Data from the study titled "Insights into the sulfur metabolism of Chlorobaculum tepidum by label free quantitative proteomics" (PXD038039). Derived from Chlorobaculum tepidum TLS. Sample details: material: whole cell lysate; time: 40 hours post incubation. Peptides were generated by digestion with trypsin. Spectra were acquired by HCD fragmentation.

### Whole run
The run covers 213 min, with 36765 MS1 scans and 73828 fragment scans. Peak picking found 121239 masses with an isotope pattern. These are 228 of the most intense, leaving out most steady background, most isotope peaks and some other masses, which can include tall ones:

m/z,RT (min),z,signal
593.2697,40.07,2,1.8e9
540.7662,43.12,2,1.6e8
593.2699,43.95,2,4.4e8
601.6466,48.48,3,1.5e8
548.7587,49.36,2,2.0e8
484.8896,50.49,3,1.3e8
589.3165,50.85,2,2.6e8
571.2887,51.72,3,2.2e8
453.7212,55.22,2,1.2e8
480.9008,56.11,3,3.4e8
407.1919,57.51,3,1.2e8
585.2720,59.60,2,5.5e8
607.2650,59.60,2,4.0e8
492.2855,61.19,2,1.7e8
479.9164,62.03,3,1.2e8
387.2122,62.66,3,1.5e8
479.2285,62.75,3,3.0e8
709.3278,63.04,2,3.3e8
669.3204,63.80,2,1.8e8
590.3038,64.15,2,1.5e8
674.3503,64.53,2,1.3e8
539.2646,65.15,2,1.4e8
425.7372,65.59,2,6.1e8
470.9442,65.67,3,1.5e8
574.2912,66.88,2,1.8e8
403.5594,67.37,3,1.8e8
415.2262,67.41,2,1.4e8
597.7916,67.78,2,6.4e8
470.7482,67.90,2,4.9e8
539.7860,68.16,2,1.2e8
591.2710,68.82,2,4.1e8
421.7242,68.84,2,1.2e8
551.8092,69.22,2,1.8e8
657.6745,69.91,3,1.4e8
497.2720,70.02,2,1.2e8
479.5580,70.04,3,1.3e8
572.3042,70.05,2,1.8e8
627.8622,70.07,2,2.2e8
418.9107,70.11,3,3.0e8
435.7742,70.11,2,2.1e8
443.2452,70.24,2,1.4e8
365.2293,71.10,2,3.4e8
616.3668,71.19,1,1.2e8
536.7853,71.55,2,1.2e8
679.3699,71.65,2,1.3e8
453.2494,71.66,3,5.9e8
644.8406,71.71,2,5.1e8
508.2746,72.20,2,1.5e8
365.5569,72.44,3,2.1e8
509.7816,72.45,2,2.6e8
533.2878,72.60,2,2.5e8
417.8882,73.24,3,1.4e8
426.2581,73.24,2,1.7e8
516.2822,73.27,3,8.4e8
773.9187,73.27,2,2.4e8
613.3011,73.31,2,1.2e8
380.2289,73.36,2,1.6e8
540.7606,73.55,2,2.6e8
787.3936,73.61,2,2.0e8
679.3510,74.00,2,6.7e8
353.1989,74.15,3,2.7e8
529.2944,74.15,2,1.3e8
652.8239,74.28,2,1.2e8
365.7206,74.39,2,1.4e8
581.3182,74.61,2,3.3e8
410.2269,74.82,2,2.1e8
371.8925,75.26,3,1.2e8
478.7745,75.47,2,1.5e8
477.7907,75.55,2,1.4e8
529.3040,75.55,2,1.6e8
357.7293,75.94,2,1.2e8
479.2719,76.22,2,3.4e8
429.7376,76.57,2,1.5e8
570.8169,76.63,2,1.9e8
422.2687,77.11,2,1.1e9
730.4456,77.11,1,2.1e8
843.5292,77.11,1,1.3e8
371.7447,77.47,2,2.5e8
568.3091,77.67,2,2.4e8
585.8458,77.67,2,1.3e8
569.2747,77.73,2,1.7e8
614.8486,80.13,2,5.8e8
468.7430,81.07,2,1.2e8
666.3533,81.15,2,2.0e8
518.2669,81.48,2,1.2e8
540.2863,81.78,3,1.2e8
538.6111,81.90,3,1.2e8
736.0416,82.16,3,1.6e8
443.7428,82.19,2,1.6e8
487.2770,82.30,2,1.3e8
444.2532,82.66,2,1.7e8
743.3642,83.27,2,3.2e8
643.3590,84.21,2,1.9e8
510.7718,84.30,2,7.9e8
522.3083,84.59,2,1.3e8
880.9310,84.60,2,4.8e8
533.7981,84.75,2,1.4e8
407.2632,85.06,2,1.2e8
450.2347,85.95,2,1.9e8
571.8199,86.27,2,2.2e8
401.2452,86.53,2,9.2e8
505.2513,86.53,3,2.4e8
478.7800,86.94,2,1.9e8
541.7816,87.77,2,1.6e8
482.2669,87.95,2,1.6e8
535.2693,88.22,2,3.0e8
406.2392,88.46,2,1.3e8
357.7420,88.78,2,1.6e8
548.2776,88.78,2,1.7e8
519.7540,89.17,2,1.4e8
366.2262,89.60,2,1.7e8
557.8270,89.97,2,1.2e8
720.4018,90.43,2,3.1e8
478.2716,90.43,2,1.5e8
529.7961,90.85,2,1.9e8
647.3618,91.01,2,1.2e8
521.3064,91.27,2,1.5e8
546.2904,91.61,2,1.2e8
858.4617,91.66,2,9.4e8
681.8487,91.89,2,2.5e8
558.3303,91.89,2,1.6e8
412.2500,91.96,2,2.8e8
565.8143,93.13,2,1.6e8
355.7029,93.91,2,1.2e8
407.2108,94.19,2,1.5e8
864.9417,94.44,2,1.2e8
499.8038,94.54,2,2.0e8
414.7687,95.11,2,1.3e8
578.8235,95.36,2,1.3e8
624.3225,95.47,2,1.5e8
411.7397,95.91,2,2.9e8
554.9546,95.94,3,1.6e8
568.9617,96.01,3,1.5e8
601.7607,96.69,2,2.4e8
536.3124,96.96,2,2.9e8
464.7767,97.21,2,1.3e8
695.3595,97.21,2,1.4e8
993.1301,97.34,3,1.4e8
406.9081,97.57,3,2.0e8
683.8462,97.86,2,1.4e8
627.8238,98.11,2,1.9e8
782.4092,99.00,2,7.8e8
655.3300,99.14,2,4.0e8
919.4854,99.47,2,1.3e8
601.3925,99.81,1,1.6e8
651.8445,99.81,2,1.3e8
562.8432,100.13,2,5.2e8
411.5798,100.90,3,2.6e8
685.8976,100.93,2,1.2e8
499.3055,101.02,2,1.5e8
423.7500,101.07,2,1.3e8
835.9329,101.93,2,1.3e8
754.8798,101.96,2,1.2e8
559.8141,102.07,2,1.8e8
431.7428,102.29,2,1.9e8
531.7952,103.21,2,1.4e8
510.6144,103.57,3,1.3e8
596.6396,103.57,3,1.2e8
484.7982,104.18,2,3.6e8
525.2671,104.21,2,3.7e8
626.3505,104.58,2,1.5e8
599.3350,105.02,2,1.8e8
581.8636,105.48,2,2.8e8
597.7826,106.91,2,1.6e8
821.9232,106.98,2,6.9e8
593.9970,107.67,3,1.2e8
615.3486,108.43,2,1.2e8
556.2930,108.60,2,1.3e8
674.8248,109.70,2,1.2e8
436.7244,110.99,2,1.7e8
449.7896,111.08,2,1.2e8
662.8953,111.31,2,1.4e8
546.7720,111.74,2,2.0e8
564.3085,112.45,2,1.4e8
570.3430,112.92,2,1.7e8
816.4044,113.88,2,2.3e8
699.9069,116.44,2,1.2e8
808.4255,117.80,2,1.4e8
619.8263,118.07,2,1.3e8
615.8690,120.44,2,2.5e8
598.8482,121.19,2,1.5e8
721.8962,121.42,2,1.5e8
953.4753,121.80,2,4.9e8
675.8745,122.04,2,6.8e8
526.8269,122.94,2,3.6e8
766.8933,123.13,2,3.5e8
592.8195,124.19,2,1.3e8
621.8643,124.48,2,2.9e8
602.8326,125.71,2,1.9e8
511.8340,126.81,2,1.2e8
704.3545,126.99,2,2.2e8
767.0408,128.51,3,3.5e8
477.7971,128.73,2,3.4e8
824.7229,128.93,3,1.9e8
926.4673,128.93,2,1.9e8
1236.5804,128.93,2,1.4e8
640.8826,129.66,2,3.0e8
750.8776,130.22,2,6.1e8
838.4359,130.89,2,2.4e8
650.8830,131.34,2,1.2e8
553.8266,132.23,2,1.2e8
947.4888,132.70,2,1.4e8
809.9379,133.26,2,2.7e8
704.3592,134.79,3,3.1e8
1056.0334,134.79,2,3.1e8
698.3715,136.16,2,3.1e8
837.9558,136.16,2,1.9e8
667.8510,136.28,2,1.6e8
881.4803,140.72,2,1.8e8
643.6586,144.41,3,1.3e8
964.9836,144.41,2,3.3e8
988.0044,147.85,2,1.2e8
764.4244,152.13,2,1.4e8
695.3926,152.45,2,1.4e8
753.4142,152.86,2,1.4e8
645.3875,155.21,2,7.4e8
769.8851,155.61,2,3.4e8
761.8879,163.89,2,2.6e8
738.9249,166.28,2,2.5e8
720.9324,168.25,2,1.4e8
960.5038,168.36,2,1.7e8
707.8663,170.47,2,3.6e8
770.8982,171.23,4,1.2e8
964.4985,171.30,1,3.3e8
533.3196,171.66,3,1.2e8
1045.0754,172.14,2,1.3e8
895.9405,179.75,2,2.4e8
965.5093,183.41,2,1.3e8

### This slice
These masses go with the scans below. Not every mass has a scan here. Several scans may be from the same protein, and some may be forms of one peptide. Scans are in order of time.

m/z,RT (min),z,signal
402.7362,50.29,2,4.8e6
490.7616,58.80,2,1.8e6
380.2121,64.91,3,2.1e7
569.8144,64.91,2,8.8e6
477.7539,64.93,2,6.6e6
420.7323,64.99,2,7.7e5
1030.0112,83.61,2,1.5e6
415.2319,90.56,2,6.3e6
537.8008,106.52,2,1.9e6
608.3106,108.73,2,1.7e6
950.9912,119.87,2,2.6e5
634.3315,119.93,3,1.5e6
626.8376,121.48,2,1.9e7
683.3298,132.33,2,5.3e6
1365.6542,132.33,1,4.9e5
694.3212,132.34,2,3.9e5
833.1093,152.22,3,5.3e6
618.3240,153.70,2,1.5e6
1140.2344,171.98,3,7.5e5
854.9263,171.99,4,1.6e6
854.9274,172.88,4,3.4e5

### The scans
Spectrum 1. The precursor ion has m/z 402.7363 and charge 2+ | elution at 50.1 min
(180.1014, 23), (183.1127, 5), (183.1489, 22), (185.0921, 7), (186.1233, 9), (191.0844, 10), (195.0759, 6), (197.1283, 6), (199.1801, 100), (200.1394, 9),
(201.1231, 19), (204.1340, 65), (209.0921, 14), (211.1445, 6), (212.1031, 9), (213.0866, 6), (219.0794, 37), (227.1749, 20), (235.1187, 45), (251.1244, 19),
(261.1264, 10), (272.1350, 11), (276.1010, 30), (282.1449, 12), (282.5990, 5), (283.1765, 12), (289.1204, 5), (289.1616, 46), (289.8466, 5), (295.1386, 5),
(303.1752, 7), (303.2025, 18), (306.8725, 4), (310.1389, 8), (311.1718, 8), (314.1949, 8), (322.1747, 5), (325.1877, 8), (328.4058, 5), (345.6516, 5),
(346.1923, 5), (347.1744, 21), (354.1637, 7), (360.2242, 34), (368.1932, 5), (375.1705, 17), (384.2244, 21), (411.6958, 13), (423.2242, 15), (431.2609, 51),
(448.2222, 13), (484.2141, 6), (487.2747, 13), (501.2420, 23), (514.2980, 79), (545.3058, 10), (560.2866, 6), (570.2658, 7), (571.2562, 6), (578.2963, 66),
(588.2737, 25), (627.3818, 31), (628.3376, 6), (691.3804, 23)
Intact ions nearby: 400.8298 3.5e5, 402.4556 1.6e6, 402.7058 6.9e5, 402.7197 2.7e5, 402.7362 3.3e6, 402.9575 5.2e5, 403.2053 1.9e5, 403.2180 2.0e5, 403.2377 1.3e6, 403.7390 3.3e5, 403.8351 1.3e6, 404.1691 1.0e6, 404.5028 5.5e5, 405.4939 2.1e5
Top candidate: IIM[+15.9949]AGVGK (very strong, 99%)
Ions assigned:
y2 +GK 204.13
y3 +V 303.20
y4 +G 360.22
y5 +A 431.26
y6 +M[+15.9949] 578.30
y7 +I 691.38
y7^2 346.19
b2 +II 227.17
y2-H2O 186.12
y6-CH4SO 514.30
y7-CH4SO 627.38
y7-CH4SO^2 314.19
a2 199.18
M[+15.9949]AG internal 276.10
M[+15.9949]AGV internal 375.17

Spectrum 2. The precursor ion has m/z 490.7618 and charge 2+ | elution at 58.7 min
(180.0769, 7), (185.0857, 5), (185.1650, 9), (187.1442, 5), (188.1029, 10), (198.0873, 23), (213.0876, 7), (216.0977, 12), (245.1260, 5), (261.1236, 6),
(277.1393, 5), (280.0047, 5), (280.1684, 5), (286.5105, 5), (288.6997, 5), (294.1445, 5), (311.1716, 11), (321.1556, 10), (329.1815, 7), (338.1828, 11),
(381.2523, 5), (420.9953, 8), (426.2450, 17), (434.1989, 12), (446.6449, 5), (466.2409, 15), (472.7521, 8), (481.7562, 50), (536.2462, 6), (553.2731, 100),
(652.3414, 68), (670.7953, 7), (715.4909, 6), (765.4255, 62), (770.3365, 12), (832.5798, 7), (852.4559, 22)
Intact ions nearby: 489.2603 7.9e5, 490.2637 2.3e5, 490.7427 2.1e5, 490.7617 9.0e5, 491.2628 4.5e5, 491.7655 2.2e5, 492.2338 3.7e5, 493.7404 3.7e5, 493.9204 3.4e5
Top candidate: QSLVSQYR (very strong, 99%)
Ions assigned:
y2 +YR 338.18
y3 +Q 466.24
y4 +S 553.27
y4^2 277.14
y5 +V 652.34
y6 +L 765.43
y7 +S 852.46
b2 +QS 216.10
b3 +L 329.18
y2-NH3 321.16
y4-NH3 536.25
b2-H2O 198.09
b3-H2O 311.17
a2 188.10
precursor-H2O^2 481.76

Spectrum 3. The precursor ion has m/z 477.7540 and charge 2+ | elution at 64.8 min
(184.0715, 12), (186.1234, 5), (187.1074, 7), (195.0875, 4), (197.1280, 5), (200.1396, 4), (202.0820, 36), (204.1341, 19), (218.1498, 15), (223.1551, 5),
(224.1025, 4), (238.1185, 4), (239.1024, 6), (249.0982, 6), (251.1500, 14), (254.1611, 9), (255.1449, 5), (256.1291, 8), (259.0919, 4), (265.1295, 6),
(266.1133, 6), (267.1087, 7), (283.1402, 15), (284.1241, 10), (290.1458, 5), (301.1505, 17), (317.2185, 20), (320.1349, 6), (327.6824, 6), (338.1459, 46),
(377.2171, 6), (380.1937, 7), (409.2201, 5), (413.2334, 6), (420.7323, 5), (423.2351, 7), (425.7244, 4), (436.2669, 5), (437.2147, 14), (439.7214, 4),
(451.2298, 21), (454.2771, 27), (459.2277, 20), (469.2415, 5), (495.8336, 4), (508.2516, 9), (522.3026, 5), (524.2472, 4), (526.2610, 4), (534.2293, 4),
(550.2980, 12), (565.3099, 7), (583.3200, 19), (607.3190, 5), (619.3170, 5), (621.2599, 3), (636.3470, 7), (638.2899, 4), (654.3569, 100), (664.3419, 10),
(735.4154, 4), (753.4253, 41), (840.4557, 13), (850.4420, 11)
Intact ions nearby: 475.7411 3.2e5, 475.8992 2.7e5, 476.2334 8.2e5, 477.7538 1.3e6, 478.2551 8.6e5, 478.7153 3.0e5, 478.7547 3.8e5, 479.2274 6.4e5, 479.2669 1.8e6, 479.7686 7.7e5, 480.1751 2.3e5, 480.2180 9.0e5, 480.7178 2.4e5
Top candidate: NSVAEHLGK (very strong, 99%)
Ions assigned:
y2 +GK 204.13
y3 +L 317.22
y4 +H 454.28
y5 +E 583.32
y6 +A 654.36
y6^2 327.68
y7 +V 753.43
y7^2 377.22
y8 +S 840.46
y8^2 420.73
b2 +NS 202.08
b3 +V 301.15
b6 +AEH 638.29
y2-H2O 186.12
y2-NH3 187.11
y4-H2O 436.27
y5-H2O 565.31
y6-H2O 636.35
y7-H2O 735.42
b2-H2O 184.07
b3-H2O 283.14
b3-NH3 284.12
b6-NH3 621.26
precursor-NH3^2 469.24
HL-CO internal 223.16
EH-H2O internal 249.10
HL internal 251.15
EH internal 267.11
AEH-H2O internal 320.13
AEH internal 338.15
EHL internal 380.19
VAEH internal 437.21
AEHL internal 451.23

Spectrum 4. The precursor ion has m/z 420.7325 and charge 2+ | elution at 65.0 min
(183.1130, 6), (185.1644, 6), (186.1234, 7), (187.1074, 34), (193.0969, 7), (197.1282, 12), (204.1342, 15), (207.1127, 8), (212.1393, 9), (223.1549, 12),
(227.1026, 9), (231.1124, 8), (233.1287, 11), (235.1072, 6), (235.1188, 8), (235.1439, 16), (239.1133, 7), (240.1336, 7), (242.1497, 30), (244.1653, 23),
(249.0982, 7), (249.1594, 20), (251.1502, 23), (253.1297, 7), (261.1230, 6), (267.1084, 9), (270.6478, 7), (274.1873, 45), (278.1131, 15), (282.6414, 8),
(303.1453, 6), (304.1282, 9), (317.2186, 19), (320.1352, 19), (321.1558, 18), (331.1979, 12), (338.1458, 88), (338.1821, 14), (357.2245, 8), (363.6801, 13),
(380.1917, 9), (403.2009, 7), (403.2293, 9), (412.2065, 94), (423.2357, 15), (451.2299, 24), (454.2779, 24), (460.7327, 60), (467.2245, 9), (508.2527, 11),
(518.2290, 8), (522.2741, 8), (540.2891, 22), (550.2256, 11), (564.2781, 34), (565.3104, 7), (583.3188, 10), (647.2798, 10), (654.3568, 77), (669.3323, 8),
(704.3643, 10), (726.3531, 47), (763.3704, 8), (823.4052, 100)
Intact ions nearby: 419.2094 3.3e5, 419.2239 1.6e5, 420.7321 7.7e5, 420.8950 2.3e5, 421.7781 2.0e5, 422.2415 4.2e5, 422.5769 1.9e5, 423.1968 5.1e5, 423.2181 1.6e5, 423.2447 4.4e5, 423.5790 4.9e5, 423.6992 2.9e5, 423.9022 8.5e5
Against scan 3, this peptide measures about 114.04 Da lighter. Shared peaks include scan 3's y2, y3, y4, y5 and y6. Moved by the same mass: that scan's b3 to 187.11 (b2 here).
Top candidate: SVAEHLGK (very strong, 99%)
Ions assigned:
y2 +GK 204.13
y3 +L 317.22
y4 +H 454.28
y5 +E 583.32
y6 +A 654.36
b2 +SV 187.11
y2-H2O 186.12
y5-H2O 565.31
b3-H2O 240.13

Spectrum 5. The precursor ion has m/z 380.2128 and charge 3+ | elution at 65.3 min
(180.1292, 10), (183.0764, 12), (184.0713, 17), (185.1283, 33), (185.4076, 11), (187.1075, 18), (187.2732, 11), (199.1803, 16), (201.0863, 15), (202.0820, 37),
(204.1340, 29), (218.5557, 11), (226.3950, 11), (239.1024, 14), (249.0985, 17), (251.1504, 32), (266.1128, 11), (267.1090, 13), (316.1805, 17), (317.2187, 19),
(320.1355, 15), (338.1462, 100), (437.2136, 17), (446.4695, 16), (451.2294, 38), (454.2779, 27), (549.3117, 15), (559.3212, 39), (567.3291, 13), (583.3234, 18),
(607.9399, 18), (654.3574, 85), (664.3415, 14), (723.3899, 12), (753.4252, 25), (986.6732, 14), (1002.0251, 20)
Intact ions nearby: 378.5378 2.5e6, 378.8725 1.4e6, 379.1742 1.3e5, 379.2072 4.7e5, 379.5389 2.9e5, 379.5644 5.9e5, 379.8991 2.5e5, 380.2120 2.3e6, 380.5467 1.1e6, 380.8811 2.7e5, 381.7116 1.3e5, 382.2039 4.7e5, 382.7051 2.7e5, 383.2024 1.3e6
Compared with scan 3, the neutral mass is about 184.12 Da heavier. The two peak together, so the shorter may have broken off the longer in the ion source. Recurring here: that scan's y2, y3, y4, y5, y6 and y7.
Top candidate: AINSVAEHLGK (very strong, 99%)
Ions assigned:
y2 +GK 204.13
y3 +L 317.22
y4 +H 454.28
y5 +E 583.32
y6 +A 654.36
y7 +V 753.43
b2 +AI 185.13
y2-NH3 187.11
AEH-H2O internal 320.14
AEH internal 338.15
VAEH internal 437.21
AEHL internal 451.23

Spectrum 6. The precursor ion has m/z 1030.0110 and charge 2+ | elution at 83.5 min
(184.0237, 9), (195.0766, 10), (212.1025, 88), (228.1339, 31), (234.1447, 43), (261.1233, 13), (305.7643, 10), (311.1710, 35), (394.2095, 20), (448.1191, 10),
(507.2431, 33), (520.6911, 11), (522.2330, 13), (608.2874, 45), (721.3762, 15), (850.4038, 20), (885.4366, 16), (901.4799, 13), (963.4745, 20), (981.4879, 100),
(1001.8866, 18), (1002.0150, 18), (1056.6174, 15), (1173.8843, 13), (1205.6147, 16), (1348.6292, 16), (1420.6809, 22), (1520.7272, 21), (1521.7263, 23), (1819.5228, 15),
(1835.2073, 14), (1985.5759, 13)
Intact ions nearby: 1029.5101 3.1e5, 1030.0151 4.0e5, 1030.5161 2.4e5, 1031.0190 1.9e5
Top candidate: INPNVTAETHPYITTGDSK at M+1 (strong, 90%)
Ions assigned:
y2 +SK 234.14
y5 +TGD 507.24
y6 +T 608.29
y7 +I 721.38
y9 +PY 981.49
y12 +ETH 1348.63
y14 +TA 1520.73
b2 +IN 228.13
y9-H2O 963.47
NP internal 212.10
PY internal 261.12
PNV internal 311.17
y14 13C 1521.73

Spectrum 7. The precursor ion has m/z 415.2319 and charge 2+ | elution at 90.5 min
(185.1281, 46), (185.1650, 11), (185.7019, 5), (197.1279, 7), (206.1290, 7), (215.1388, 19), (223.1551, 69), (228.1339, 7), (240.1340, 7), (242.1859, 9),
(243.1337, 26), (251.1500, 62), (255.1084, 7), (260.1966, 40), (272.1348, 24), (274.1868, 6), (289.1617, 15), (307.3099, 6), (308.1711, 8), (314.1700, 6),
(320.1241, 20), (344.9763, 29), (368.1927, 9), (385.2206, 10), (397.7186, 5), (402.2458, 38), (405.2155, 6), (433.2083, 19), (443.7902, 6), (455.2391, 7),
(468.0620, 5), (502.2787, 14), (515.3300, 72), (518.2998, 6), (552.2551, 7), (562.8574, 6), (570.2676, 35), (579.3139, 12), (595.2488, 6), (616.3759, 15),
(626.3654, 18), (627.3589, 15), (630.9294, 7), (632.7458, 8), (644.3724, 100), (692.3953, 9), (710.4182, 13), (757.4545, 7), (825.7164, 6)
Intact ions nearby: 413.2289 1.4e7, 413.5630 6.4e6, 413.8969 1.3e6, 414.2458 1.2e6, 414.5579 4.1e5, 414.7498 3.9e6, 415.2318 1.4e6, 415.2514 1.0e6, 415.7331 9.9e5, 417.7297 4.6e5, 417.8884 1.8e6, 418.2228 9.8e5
Top candidate: HLGFDIK (very strong, 99%)
Ions assigned:
y2 +IK 260.20
y5 +GFD 579.31
y6 +L 692.40
b2 +HL 251.15
b3 +G 308.17
b4 +F 455.24
b5 +D 570.27
y2-H2O 242.19
b5-H2O 552.26
a2 223.16
GFD internal 320.12
LGFD internal 433.21
Likely interfering peptide: ALELLNR [z=2] - b2 185.13, y2 289.16, b3 314.17, y3 402.25, y4 515.33, y5 644.37, y6 757.45

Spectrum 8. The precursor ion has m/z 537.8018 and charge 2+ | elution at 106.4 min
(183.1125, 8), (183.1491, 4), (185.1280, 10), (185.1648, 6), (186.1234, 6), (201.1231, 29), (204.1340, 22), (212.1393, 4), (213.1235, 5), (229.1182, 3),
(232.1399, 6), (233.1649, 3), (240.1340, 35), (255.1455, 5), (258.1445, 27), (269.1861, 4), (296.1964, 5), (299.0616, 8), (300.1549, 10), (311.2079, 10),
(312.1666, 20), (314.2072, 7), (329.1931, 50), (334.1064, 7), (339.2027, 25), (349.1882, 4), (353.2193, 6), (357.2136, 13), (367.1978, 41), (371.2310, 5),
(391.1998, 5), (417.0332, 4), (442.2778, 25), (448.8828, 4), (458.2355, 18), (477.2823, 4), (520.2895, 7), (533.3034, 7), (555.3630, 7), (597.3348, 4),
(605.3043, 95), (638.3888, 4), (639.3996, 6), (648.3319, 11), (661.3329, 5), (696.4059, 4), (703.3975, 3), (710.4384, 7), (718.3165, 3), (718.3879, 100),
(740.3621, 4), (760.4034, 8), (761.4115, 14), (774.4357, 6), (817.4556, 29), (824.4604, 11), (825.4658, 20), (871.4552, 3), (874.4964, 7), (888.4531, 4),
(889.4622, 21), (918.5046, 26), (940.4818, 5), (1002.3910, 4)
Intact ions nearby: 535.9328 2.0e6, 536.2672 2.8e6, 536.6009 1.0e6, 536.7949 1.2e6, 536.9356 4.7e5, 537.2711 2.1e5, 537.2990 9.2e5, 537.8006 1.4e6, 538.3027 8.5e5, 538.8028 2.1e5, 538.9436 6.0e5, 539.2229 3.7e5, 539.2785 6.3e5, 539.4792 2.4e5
Top candidate: GVTVIFEPGR (very strong, 99%)
Ions assigned:
y2 +GR 232.14
y3 +P 329.19
y4 +E 458.24
y5 +F 605.30
y6 +I 718.39
y7 +V 817.46
y8 +T 918.50
b3 +GVT 258.14
b4 +V 357.21
y3-NH3 312.17
b3-H2O 240.13
b4-H2O 339.20
VT-H2O internal 183.11
VT internal 201.12
TVI-H2O internal 296.20
TVI internal 314.21

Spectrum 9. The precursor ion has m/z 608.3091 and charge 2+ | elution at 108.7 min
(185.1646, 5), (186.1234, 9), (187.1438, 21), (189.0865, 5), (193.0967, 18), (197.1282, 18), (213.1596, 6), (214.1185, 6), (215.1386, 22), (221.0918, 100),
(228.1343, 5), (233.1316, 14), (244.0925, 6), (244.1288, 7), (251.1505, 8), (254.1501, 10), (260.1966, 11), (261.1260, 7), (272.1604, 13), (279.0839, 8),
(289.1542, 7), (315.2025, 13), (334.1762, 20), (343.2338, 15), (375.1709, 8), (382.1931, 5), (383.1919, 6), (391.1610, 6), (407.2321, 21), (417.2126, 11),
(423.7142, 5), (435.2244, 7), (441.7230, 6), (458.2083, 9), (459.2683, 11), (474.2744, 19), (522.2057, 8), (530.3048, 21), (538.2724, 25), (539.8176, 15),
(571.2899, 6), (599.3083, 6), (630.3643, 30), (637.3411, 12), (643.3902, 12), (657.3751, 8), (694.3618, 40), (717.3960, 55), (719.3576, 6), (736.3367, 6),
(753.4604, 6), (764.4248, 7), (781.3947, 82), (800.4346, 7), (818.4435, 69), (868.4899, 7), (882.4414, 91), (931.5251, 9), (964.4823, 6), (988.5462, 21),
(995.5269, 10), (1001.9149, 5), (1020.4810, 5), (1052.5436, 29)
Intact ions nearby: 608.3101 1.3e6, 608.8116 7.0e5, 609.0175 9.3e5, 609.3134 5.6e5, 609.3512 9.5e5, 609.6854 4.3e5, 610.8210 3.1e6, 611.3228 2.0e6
Top candidate: YGLTSGVMM[+15.9949]IK (strong, 90%) or YGLTSGVM[+15.9949]MIK (very weak, 5%)
Localization is not certain.
Ions assigned, taking the likeliest candidate:
y2 +IK 260.20
y3 +M[+15.9949] 407.23
y4 +M 538.27
y5 +V 637.34
y6 +G 694.36
y7 +S 781.39
y8 +T 882.44
y8^2 441.72
y9 +L 995.53
y10 +G 1052.54
b2 +YG 221.09
b3 +L 334.18
b4 +T 435.22
y3-CH4SO 343.23
y4-CH4SO 474.27
y6-CH4SO 630.36
y7-CH4SO 717.40
y7-H2O^2 382.19
y8-CH4SO 818.44
y9-CH4SO 931.53
y10-CH4SO 988.55
b4-H2O 417.21
a2 193.10
precursor-H2O^2 599.31
LT-CO internal 187.14
TS internal 189.09
LT-H2O internal 197.13
LT internal 215.14
M[+15.9949]I-CO internal 233.13
SGV internal 244.13
GLT-H2O internal 254.15
M[+15.9949]I internal 261.13
GLT internal 272.16
MM[+15.9949] internal 279.08
SGVM internal 375.17

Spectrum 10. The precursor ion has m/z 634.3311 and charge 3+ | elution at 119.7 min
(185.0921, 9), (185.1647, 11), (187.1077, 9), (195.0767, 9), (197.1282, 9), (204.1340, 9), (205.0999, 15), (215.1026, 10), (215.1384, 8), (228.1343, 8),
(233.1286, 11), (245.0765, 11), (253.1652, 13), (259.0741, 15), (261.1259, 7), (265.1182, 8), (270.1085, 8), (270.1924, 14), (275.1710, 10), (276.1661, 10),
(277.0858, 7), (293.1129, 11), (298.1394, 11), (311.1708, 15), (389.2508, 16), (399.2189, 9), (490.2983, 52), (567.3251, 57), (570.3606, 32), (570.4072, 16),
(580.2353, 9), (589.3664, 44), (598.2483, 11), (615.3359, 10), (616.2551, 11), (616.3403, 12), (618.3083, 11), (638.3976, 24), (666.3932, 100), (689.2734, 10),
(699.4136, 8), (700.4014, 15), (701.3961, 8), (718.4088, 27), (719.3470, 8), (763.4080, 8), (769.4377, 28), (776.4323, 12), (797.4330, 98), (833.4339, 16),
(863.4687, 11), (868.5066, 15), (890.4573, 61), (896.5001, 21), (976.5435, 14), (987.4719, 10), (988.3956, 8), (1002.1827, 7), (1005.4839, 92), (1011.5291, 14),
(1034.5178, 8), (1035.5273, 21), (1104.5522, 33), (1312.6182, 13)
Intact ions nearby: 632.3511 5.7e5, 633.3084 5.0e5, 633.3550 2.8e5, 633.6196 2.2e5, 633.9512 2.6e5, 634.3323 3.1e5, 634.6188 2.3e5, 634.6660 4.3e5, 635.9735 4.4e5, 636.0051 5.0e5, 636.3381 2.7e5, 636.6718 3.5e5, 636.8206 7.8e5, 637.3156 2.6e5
Top candidate: LRPAEVMVDGDEVTLTR (very strong, 99%)
Ions assigned:
y2 +TR 276.17
y3 +L 389.25
y4 +T 490.30
y5 +V 589.37
y6 +E 718.41
y7 +D 833.43
y8 +G 890.46
y9 +D 1005.48
y10 +V 1104.55
b2 +LR 270.19
b5 +PAE 567.33
b6 +V 666.39
b7 +M 797.43
b7^2 399.22
b8 +V 896.50
b9 +D 1011.53
b12 +GDE 1312.62
y6-H2O 700.40
y9-H2O 987.47
b2-NH3 253.17
a6 638.40
a7 769.44
a8 868.51
VD-CO internal 187.11
TL-H2O internal 197.13
VD internal 215.10
TL internal 215.14
DE internal 245.08
PAE internal 298.14

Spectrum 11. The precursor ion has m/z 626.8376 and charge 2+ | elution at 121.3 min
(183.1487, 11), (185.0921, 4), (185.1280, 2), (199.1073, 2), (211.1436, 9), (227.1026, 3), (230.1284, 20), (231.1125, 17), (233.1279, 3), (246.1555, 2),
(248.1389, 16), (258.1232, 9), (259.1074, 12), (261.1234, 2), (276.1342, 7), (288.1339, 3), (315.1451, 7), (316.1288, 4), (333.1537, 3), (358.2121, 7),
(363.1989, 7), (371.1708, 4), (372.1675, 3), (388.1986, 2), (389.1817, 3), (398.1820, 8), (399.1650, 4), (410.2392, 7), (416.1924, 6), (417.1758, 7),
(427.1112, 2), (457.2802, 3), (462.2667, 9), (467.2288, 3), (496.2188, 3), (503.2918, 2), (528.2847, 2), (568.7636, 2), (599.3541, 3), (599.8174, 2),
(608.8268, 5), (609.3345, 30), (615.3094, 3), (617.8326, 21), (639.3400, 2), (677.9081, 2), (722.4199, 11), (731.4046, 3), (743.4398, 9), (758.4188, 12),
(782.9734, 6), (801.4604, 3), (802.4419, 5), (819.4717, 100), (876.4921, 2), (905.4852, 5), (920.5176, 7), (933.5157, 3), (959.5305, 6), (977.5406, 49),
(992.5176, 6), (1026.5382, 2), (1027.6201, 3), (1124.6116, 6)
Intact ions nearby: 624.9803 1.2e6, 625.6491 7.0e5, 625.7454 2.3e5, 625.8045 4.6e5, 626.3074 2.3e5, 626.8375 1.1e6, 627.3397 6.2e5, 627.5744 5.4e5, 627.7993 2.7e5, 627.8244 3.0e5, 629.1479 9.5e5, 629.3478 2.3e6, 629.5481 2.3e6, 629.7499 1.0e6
Top candidate: QFGTPLFVTSR (very strong, 99%)
Ions assigned:
y3 +TSR 363.20
y4 +V 462.27
y5 +F 609.33
y6 +L 722.42
y7 +P 819.47
y7^2 410.24
y8 +T 920.52
y9 +G 977.54
y10 +F 1124.61
b2 +QF 276.13
b3 +G 333.15
y7-H2O 801.46
y7-NH3 802.44
y9-H2O 959.53
b2-H2O 258.12
b2-NH3 259.11
b3-H2O 315.15
b3-NH3 316.13
b4-H2O 416.19
b4-NH3 417.18
a2 248.14
precursor-H2O^2 617.83
PL-CO internal 183.15
TP internal 199.11
PL internal 211.14
PLF internal 358.21
PLFV internal 457.28

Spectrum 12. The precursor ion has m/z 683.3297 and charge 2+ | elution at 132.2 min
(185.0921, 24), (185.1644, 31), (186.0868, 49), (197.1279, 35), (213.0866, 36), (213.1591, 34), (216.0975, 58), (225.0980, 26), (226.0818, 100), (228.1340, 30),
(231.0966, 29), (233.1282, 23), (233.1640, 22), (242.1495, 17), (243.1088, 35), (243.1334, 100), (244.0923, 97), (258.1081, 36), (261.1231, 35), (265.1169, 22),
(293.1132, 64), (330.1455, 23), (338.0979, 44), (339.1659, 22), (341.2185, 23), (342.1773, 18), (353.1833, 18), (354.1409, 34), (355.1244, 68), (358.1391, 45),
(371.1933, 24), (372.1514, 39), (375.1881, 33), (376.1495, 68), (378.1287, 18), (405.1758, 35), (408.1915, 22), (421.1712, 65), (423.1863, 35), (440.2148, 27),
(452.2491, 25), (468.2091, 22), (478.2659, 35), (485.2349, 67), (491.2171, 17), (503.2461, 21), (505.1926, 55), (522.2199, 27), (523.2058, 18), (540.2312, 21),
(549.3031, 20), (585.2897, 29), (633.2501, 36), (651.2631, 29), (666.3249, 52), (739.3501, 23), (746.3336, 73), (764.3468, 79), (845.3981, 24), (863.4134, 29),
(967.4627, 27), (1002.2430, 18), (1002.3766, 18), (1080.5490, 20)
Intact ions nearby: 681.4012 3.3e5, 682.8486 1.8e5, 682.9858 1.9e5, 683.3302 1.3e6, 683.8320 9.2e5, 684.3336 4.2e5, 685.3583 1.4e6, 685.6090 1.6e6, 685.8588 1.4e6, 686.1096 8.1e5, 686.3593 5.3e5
Top candidate: ETYEQLVQNEL (very strong, 99%)
Ions assigned:
y3 +NEL 375.19
y4 +Q 503.25
b2 +ET 231.10
b4 +YE 523.21
b5 +Q 651.26
b6 +L 764.35
b7 +V 863.41
y2-H2O 243.13
y4-H2O 485.23
y5-NH3 585.29
b2-H2O 213.09
b3-H2O 376.15
b4-H2O 505.19
b5-H2O 633.25
b6-H2O 746.33
b7-H2O 845.40
QLV internal 341.22
VQN internal 342.18
EQL-H2O internal 353.18
QNE-H2O internal 354.14
EQL internal 371.19
QNE internal 372.15
YEQ internal 421.17
TYEQ internal 522.22

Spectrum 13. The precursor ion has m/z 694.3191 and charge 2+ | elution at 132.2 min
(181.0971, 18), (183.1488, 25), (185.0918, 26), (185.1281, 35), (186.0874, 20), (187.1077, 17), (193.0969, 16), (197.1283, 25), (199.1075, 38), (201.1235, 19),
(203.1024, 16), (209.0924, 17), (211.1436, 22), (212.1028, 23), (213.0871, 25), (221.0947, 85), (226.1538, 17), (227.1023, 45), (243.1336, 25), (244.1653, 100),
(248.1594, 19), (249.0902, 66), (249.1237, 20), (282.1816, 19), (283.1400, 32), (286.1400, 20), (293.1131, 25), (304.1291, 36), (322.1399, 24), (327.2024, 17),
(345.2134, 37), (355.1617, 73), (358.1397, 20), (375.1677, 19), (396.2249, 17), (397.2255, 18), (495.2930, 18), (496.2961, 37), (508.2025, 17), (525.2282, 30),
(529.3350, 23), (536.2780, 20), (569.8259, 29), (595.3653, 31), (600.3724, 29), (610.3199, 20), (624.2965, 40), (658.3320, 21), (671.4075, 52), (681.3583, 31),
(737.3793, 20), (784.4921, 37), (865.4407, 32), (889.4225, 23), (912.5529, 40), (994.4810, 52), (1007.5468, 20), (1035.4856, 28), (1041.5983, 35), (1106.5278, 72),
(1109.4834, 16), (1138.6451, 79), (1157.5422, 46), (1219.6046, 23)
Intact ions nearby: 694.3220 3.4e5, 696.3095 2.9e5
Top candidate: ETYEQLVQNEL with a sodium ion in place of a proton (+21.982 Da) (unlocalised) (weak, 40%) or something else (weak, 60%)
Ions assigned:
y4 525.23
y5 +V 624.30
y6 +L 737.38
y7 +Q 865.44
y8 +E 994.48
y9 +Y 1157.54
y4-NH3 508.20
b2-H2O 213.09
a2 203.10

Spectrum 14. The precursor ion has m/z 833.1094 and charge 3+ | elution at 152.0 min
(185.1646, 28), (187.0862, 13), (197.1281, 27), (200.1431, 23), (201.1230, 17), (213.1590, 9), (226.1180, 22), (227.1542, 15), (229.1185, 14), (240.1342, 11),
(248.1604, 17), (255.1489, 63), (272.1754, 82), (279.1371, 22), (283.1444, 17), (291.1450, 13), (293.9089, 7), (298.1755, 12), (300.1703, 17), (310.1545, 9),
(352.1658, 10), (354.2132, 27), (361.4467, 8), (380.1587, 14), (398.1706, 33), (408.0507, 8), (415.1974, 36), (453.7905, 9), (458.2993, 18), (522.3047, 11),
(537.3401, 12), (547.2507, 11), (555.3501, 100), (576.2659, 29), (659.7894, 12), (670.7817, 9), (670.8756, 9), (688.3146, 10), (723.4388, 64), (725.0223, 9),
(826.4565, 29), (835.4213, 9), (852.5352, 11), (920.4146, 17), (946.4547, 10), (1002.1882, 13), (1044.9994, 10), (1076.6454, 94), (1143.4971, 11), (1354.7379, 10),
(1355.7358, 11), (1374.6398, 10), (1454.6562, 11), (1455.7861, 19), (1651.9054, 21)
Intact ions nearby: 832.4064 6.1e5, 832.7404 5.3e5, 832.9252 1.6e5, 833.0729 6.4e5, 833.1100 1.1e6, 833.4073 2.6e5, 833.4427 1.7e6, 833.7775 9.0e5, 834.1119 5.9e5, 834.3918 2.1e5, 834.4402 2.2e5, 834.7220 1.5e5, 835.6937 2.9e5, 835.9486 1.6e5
Top candidate: WLDLGGGFPVTYDPQKPAPPITK (strong, 90%)
Ions assigned:
y2 +TK 248.16
y4 +PI 458.30
y5 +P 555.35
y7 +PA 723.44
y10 +PQK 1076.65
y12 +YD 1354.74
y13 +T 1455.79
y15 +PV 1651.91
y15^2 826.46
b2 +WL 300.17
b3 +D 415.20
y5-H2O 537.34
a2 272.18
PV internal 197.13
VT internal 201.12
PQ internal 226.12
LD internal 229.12
PVT internal 298.18
PQK internal 354.21
PQKPA internal 522.30
PVTYD internal 576.27
y12 13C 1355.74

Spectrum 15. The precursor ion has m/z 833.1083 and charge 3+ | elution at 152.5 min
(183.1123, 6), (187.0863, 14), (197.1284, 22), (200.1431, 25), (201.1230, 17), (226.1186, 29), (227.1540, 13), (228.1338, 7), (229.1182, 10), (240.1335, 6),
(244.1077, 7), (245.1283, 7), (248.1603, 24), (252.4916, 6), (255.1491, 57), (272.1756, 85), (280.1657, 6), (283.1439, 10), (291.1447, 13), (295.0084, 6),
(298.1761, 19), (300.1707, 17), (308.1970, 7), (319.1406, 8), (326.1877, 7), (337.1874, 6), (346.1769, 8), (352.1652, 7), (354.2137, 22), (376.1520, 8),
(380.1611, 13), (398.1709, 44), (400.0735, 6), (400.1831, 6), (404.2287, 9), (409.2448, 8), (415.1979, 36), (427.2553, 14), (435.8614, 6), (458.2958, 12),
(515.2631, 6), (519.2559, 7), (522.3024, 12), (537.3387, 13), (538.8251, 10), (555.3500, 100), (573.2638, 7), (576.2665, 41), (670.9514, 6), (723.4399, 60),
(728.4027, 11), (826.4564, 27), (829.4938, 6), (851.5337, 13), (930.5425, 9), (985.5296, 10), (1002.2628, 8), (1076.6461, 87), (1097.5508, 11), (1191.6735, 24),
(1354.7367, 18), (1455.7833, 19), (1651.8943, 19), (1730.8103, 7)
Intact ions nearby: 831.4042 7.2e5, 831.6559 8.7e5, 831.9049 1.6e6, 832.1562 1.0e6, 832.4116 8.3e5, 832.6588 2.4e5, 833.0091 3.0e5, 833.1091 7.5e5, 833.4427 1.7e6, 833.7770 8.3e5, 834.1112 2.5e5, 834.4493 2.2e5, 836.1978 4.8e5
Same precursor as scan 14. Recurring here: that scan's y4, y5, y7, y10, y12, y13, y15 and y15^2.
Top candidate: WLDLGGGFPVTYDPQKPAPPITK (very strong, 99%)
Ions assigned:
y2 +TK 248.16
y4 +PI 458.30
y5 +P 555.35
y7 +PA 723.44
y8 +K 851.53
y10 +PQ 1076.65
y10^2 538.83
y11 +D 1191.67
y12 +Y 1354.74
y13 +T 1455.78
y13^2 728.40
y15 +PV 1651.89
y15^2 826.46
y19^2 985.53
b2 +WL 300.17
b3 +D 415.20
y5-H2O 537.34
a2 272.18
VT-H2O internal 183.11
PV internal 197.13
VT internal 201.12
PQ internal 226.12
LGG internal 228.13
LD internal 229.12
FP internal 245.13
PVT-H2O internal 280.17
PVT internal 298.18
PPI internal 308.20
GGGF internal 319.14
PQK internal 354.21
YDP internal 376.15
PPIT internal 409.24
PQKPA internal 522.30
PVTYD internal 576.27

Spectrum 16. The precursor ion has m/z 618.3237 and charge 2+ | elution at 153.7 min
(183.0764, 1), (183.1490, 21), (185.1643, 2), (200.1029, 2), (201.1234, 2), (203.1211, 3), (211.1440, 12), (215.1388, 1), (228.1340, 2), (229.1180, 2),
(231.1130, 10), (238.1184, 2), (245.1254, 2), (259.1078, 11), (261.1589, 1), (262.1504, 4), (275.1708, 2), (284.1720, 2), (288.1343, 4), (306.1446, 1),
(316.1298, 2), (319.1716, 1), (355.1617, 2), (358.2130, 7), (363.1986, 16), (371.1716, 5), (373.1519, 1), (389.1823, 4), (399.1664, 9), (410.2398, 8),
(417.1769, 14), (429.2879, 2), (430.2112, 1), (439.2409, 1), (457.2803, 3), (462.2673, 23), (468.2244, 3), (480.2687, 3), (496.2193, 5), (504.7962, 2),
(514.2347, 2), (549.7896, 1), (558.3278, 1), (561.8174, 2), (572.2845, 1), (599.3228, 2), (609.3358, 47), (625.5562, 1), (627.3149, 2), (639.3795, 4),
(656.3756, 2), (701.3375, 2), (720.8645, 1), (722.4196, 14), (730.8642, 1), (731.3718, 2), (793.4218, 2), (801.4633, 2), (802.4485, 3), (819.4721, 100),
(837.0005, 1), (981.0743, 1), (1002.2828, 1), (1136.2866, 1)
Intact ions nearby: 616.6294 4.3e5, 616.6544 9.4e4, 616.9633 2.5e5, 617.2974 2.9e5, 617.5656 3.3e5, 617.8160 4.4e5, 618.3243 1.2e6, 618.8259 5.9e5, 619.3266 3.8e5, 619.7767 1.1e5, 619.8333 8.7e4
Relative to scan 11, this peptide measures about 17.03 Da lighter. The peaks in common include that scan's y3, y4, y5, y6, y7 and y7^2. Shifted by that mass: that scan's b2 to 259.11, b3 to 316.13.
Top candidate: [-17.0265]-QFGTPLFVTSR (very strong, 99%)
Ions assigned:
y2 +SR 262.15
y3 +T 363.20
y4 +V 462.27
y5 +F 609.34
y6 +L 722.42
y7 +P 819.47
y7^2 410.24
b2 +[-17.0265]-QF 259.11
b3 +G 316.13
b4 +T 417.18
b5 +P 514.23
b6 +L 627.31
y2-NH3 245.13
y7-H2O 801.46
y7-NH3 802.45
y9-H2O^2 480.27
b4-H2O 399.17
b5-H2O 496.22
a2 231.11
a3 288.13
a4 389.18
a6 599.32
PL-CO internal 183.15
VT internal 201.12
PL internal 211.14
LF internal 261.16
FGT internal 306.14
PLF internal 358.21
PLFV internal 457.28
PLFVT internal 558.33

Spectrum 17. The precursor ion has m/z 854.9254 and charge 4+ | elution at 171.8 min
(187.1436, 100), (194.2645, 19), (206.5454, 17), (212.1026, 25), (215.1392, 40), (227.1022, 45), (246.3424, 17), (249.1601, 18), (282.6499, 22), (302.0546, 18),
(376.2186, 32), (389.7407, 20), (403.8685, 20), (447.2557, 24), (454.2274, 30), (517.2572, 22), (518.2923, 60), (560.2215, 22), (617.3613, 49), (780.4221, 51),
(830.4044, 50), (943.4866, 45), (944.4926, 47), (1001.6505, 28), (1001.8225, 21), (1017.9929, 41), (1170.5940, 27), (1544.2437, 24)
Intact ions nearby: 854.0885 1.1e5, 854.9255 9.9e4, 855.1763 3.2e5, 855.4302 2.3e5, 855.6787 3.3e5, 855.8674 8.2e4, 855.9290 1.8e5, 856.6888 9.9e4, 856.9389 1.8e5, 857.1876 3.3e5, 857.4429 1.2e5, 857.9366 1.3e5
Top candidate: TLPNLELHGLDM[+15.9949]HIGSQIFDPEYYVAATQK (weak, 60%) or something else (weak, 40%)
Ions assigned:
y3 +TQK 376.22
y4 +A 447.26
y5 +A 518.29
y6 +V 617.36
y7 +Y 780.42
y8 +Y 943.49
b2 +TL 215.14
y27-H2O^2 1544.24
a2 187.14
PN internal 212.10
PE internal 227.10
PNLE internal 454.23
y8 13C 944.49

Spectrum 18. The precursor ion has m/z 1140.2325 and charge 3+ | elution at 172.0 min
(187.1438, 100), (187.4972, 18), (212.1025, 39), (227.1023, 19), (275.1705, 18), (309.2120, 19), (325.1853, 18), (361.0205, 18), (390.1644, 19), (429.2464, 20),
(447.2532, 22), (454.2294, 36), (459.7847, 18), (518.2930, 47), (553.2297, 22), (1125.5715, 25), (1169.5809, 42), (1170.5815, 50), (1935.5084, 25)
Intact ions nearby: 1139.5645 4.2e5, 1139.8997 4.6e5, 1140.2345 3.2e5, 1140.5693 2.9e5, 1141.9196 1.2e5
Top candidate: TLPNLELHGLDM[+15.9949]HIGSQIFDPEYYVAATQK at M+2 (weak, 50%) or something else (weak, 50%)
Ions assigned:
y2 +QK 275.17
y4 +AT 447.25
y5 +A 518.29
y10 1169.58
y4-H2O 429.25
a2 187.14
PN internal 212.10
PE internal 227.10
LPN internal 325.19
PEY internal 390.16
PNLE internal 454.23
PEYY internal 553.23
y10 13C 1170.58

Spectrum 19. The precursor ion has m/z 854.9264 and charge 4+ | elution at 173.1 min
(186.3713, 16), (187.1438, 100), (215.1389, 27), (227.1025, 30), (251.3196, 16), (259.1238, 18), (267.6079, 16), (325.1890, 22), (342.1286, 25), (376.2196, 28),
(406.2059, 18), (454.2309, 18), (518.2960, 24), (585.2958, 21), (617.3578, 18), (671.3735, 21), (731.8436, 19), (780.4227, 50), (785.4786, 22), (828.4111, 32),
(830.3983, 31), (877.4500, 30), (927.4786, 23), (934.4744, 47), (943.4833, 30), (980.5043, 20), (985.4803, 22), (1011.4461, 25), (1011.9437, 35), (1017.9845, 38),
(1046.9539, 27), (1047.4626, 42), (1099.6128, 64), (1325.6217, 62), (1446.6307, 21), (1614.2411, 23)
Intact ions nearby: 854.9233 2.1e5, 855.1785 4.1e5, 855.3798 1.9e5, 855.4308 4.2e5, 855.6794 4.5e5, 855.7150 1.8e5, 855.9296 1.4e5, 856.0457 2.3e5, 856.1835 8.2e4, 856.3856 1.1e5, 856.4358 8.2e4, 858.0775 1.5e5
Top candidate: TLPNLELHGLDM[+15.9949]HIGSQIFDPEYYVAATQK (weak, 60%) or something else (weak, 40%)
Ions assigned:
y3 +TQK 376.22
y5 +AA 518.30
y6 +V 617.36
y7 +Y 780.42
y8 +Y 943.48
y10^2 +PE 585.30
b2 +TL 215.14
y14-NH3^2 828.41
a2 187.14
LPN internal 325.19
DPE internal 342.13
PNLE internal 454.23

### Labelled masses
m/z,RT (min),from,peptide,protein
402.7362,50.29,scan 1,IIM[+15.9949]AGVGK,lysA
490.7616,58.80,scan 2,QSLVSQYR,lysA
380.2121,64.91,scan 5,AINSVAEHLGK,lysA
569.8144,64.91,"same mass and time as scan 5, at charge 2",AINSVAEHLGK,lysA
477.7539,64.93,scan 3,NSVAEHLGK,lysA
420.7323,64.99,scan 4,SVAEHLGK,lysA
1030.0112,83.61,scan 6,INPNVTAETHPYITTGDSK at M+1,lysA
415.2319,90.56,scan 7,HLGFDIK,lysA
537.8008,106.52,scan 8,GVTVIFEPGR,lysA
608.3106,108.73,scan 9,YGLTSGVMM[+15.9949]IK (site uncertain),lysA
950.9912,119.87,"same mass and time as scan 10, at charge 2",LRPAEVMVDGDEVTLTR,lysA
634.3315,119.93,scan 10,LRPAEVMVDGDEVTLTR,lysA
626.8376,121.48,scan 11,QFGTPLFVTSR,lysA
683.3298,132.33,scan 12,ETYEQLVQNEL,lysA
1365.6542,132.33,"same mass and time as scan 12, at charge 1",ETYEQLVQNEL,lysA
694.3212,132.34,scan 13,ETYEQLVQNEL with a sodium ion in place of a proton (+21.982 Da) (unlocalised) (only a guess),"lysA, if the peptide is right"
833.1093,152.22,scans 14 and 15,WLDLGGGFPVTYDPQKPAPPITK,lysA
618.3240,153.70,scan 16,[-17.0265]-QFGTPLFVTSR,lysA
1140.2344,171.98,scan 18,TLPNLELHGLDM[+15.9949]HIGSQIFDPEYYVAATQK at M+2 (uncertain),"lysA, if the peptide is right"
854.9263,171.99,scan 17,TLPNLELHGLDM[+15.9949]HIGSQIFDPEYYVAATQK (uncertain),"lysA, if the peptide is right"
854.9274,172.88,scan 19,TLPNLELHGLDM[+15.9949]HIGSQIFDPEYYVAATQK (uncertain),"lysA, if the peptide is right"

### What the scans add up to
- Scans 1, 2, 3, 4, 5, 6, 7, 8, 9, 10, 11, 12, 14, 15 and 16: 13 peptides of Diaminopimelate decarboxylase (lysA, Q8KCP2). These scans cover residues 27-45, 102-109, 116-126, 135-145, 153-171, 229-258, 271-280, 387-403 and 406-416 of its 416 residues. Scans 13, 17, 18 and 19 may belong here too.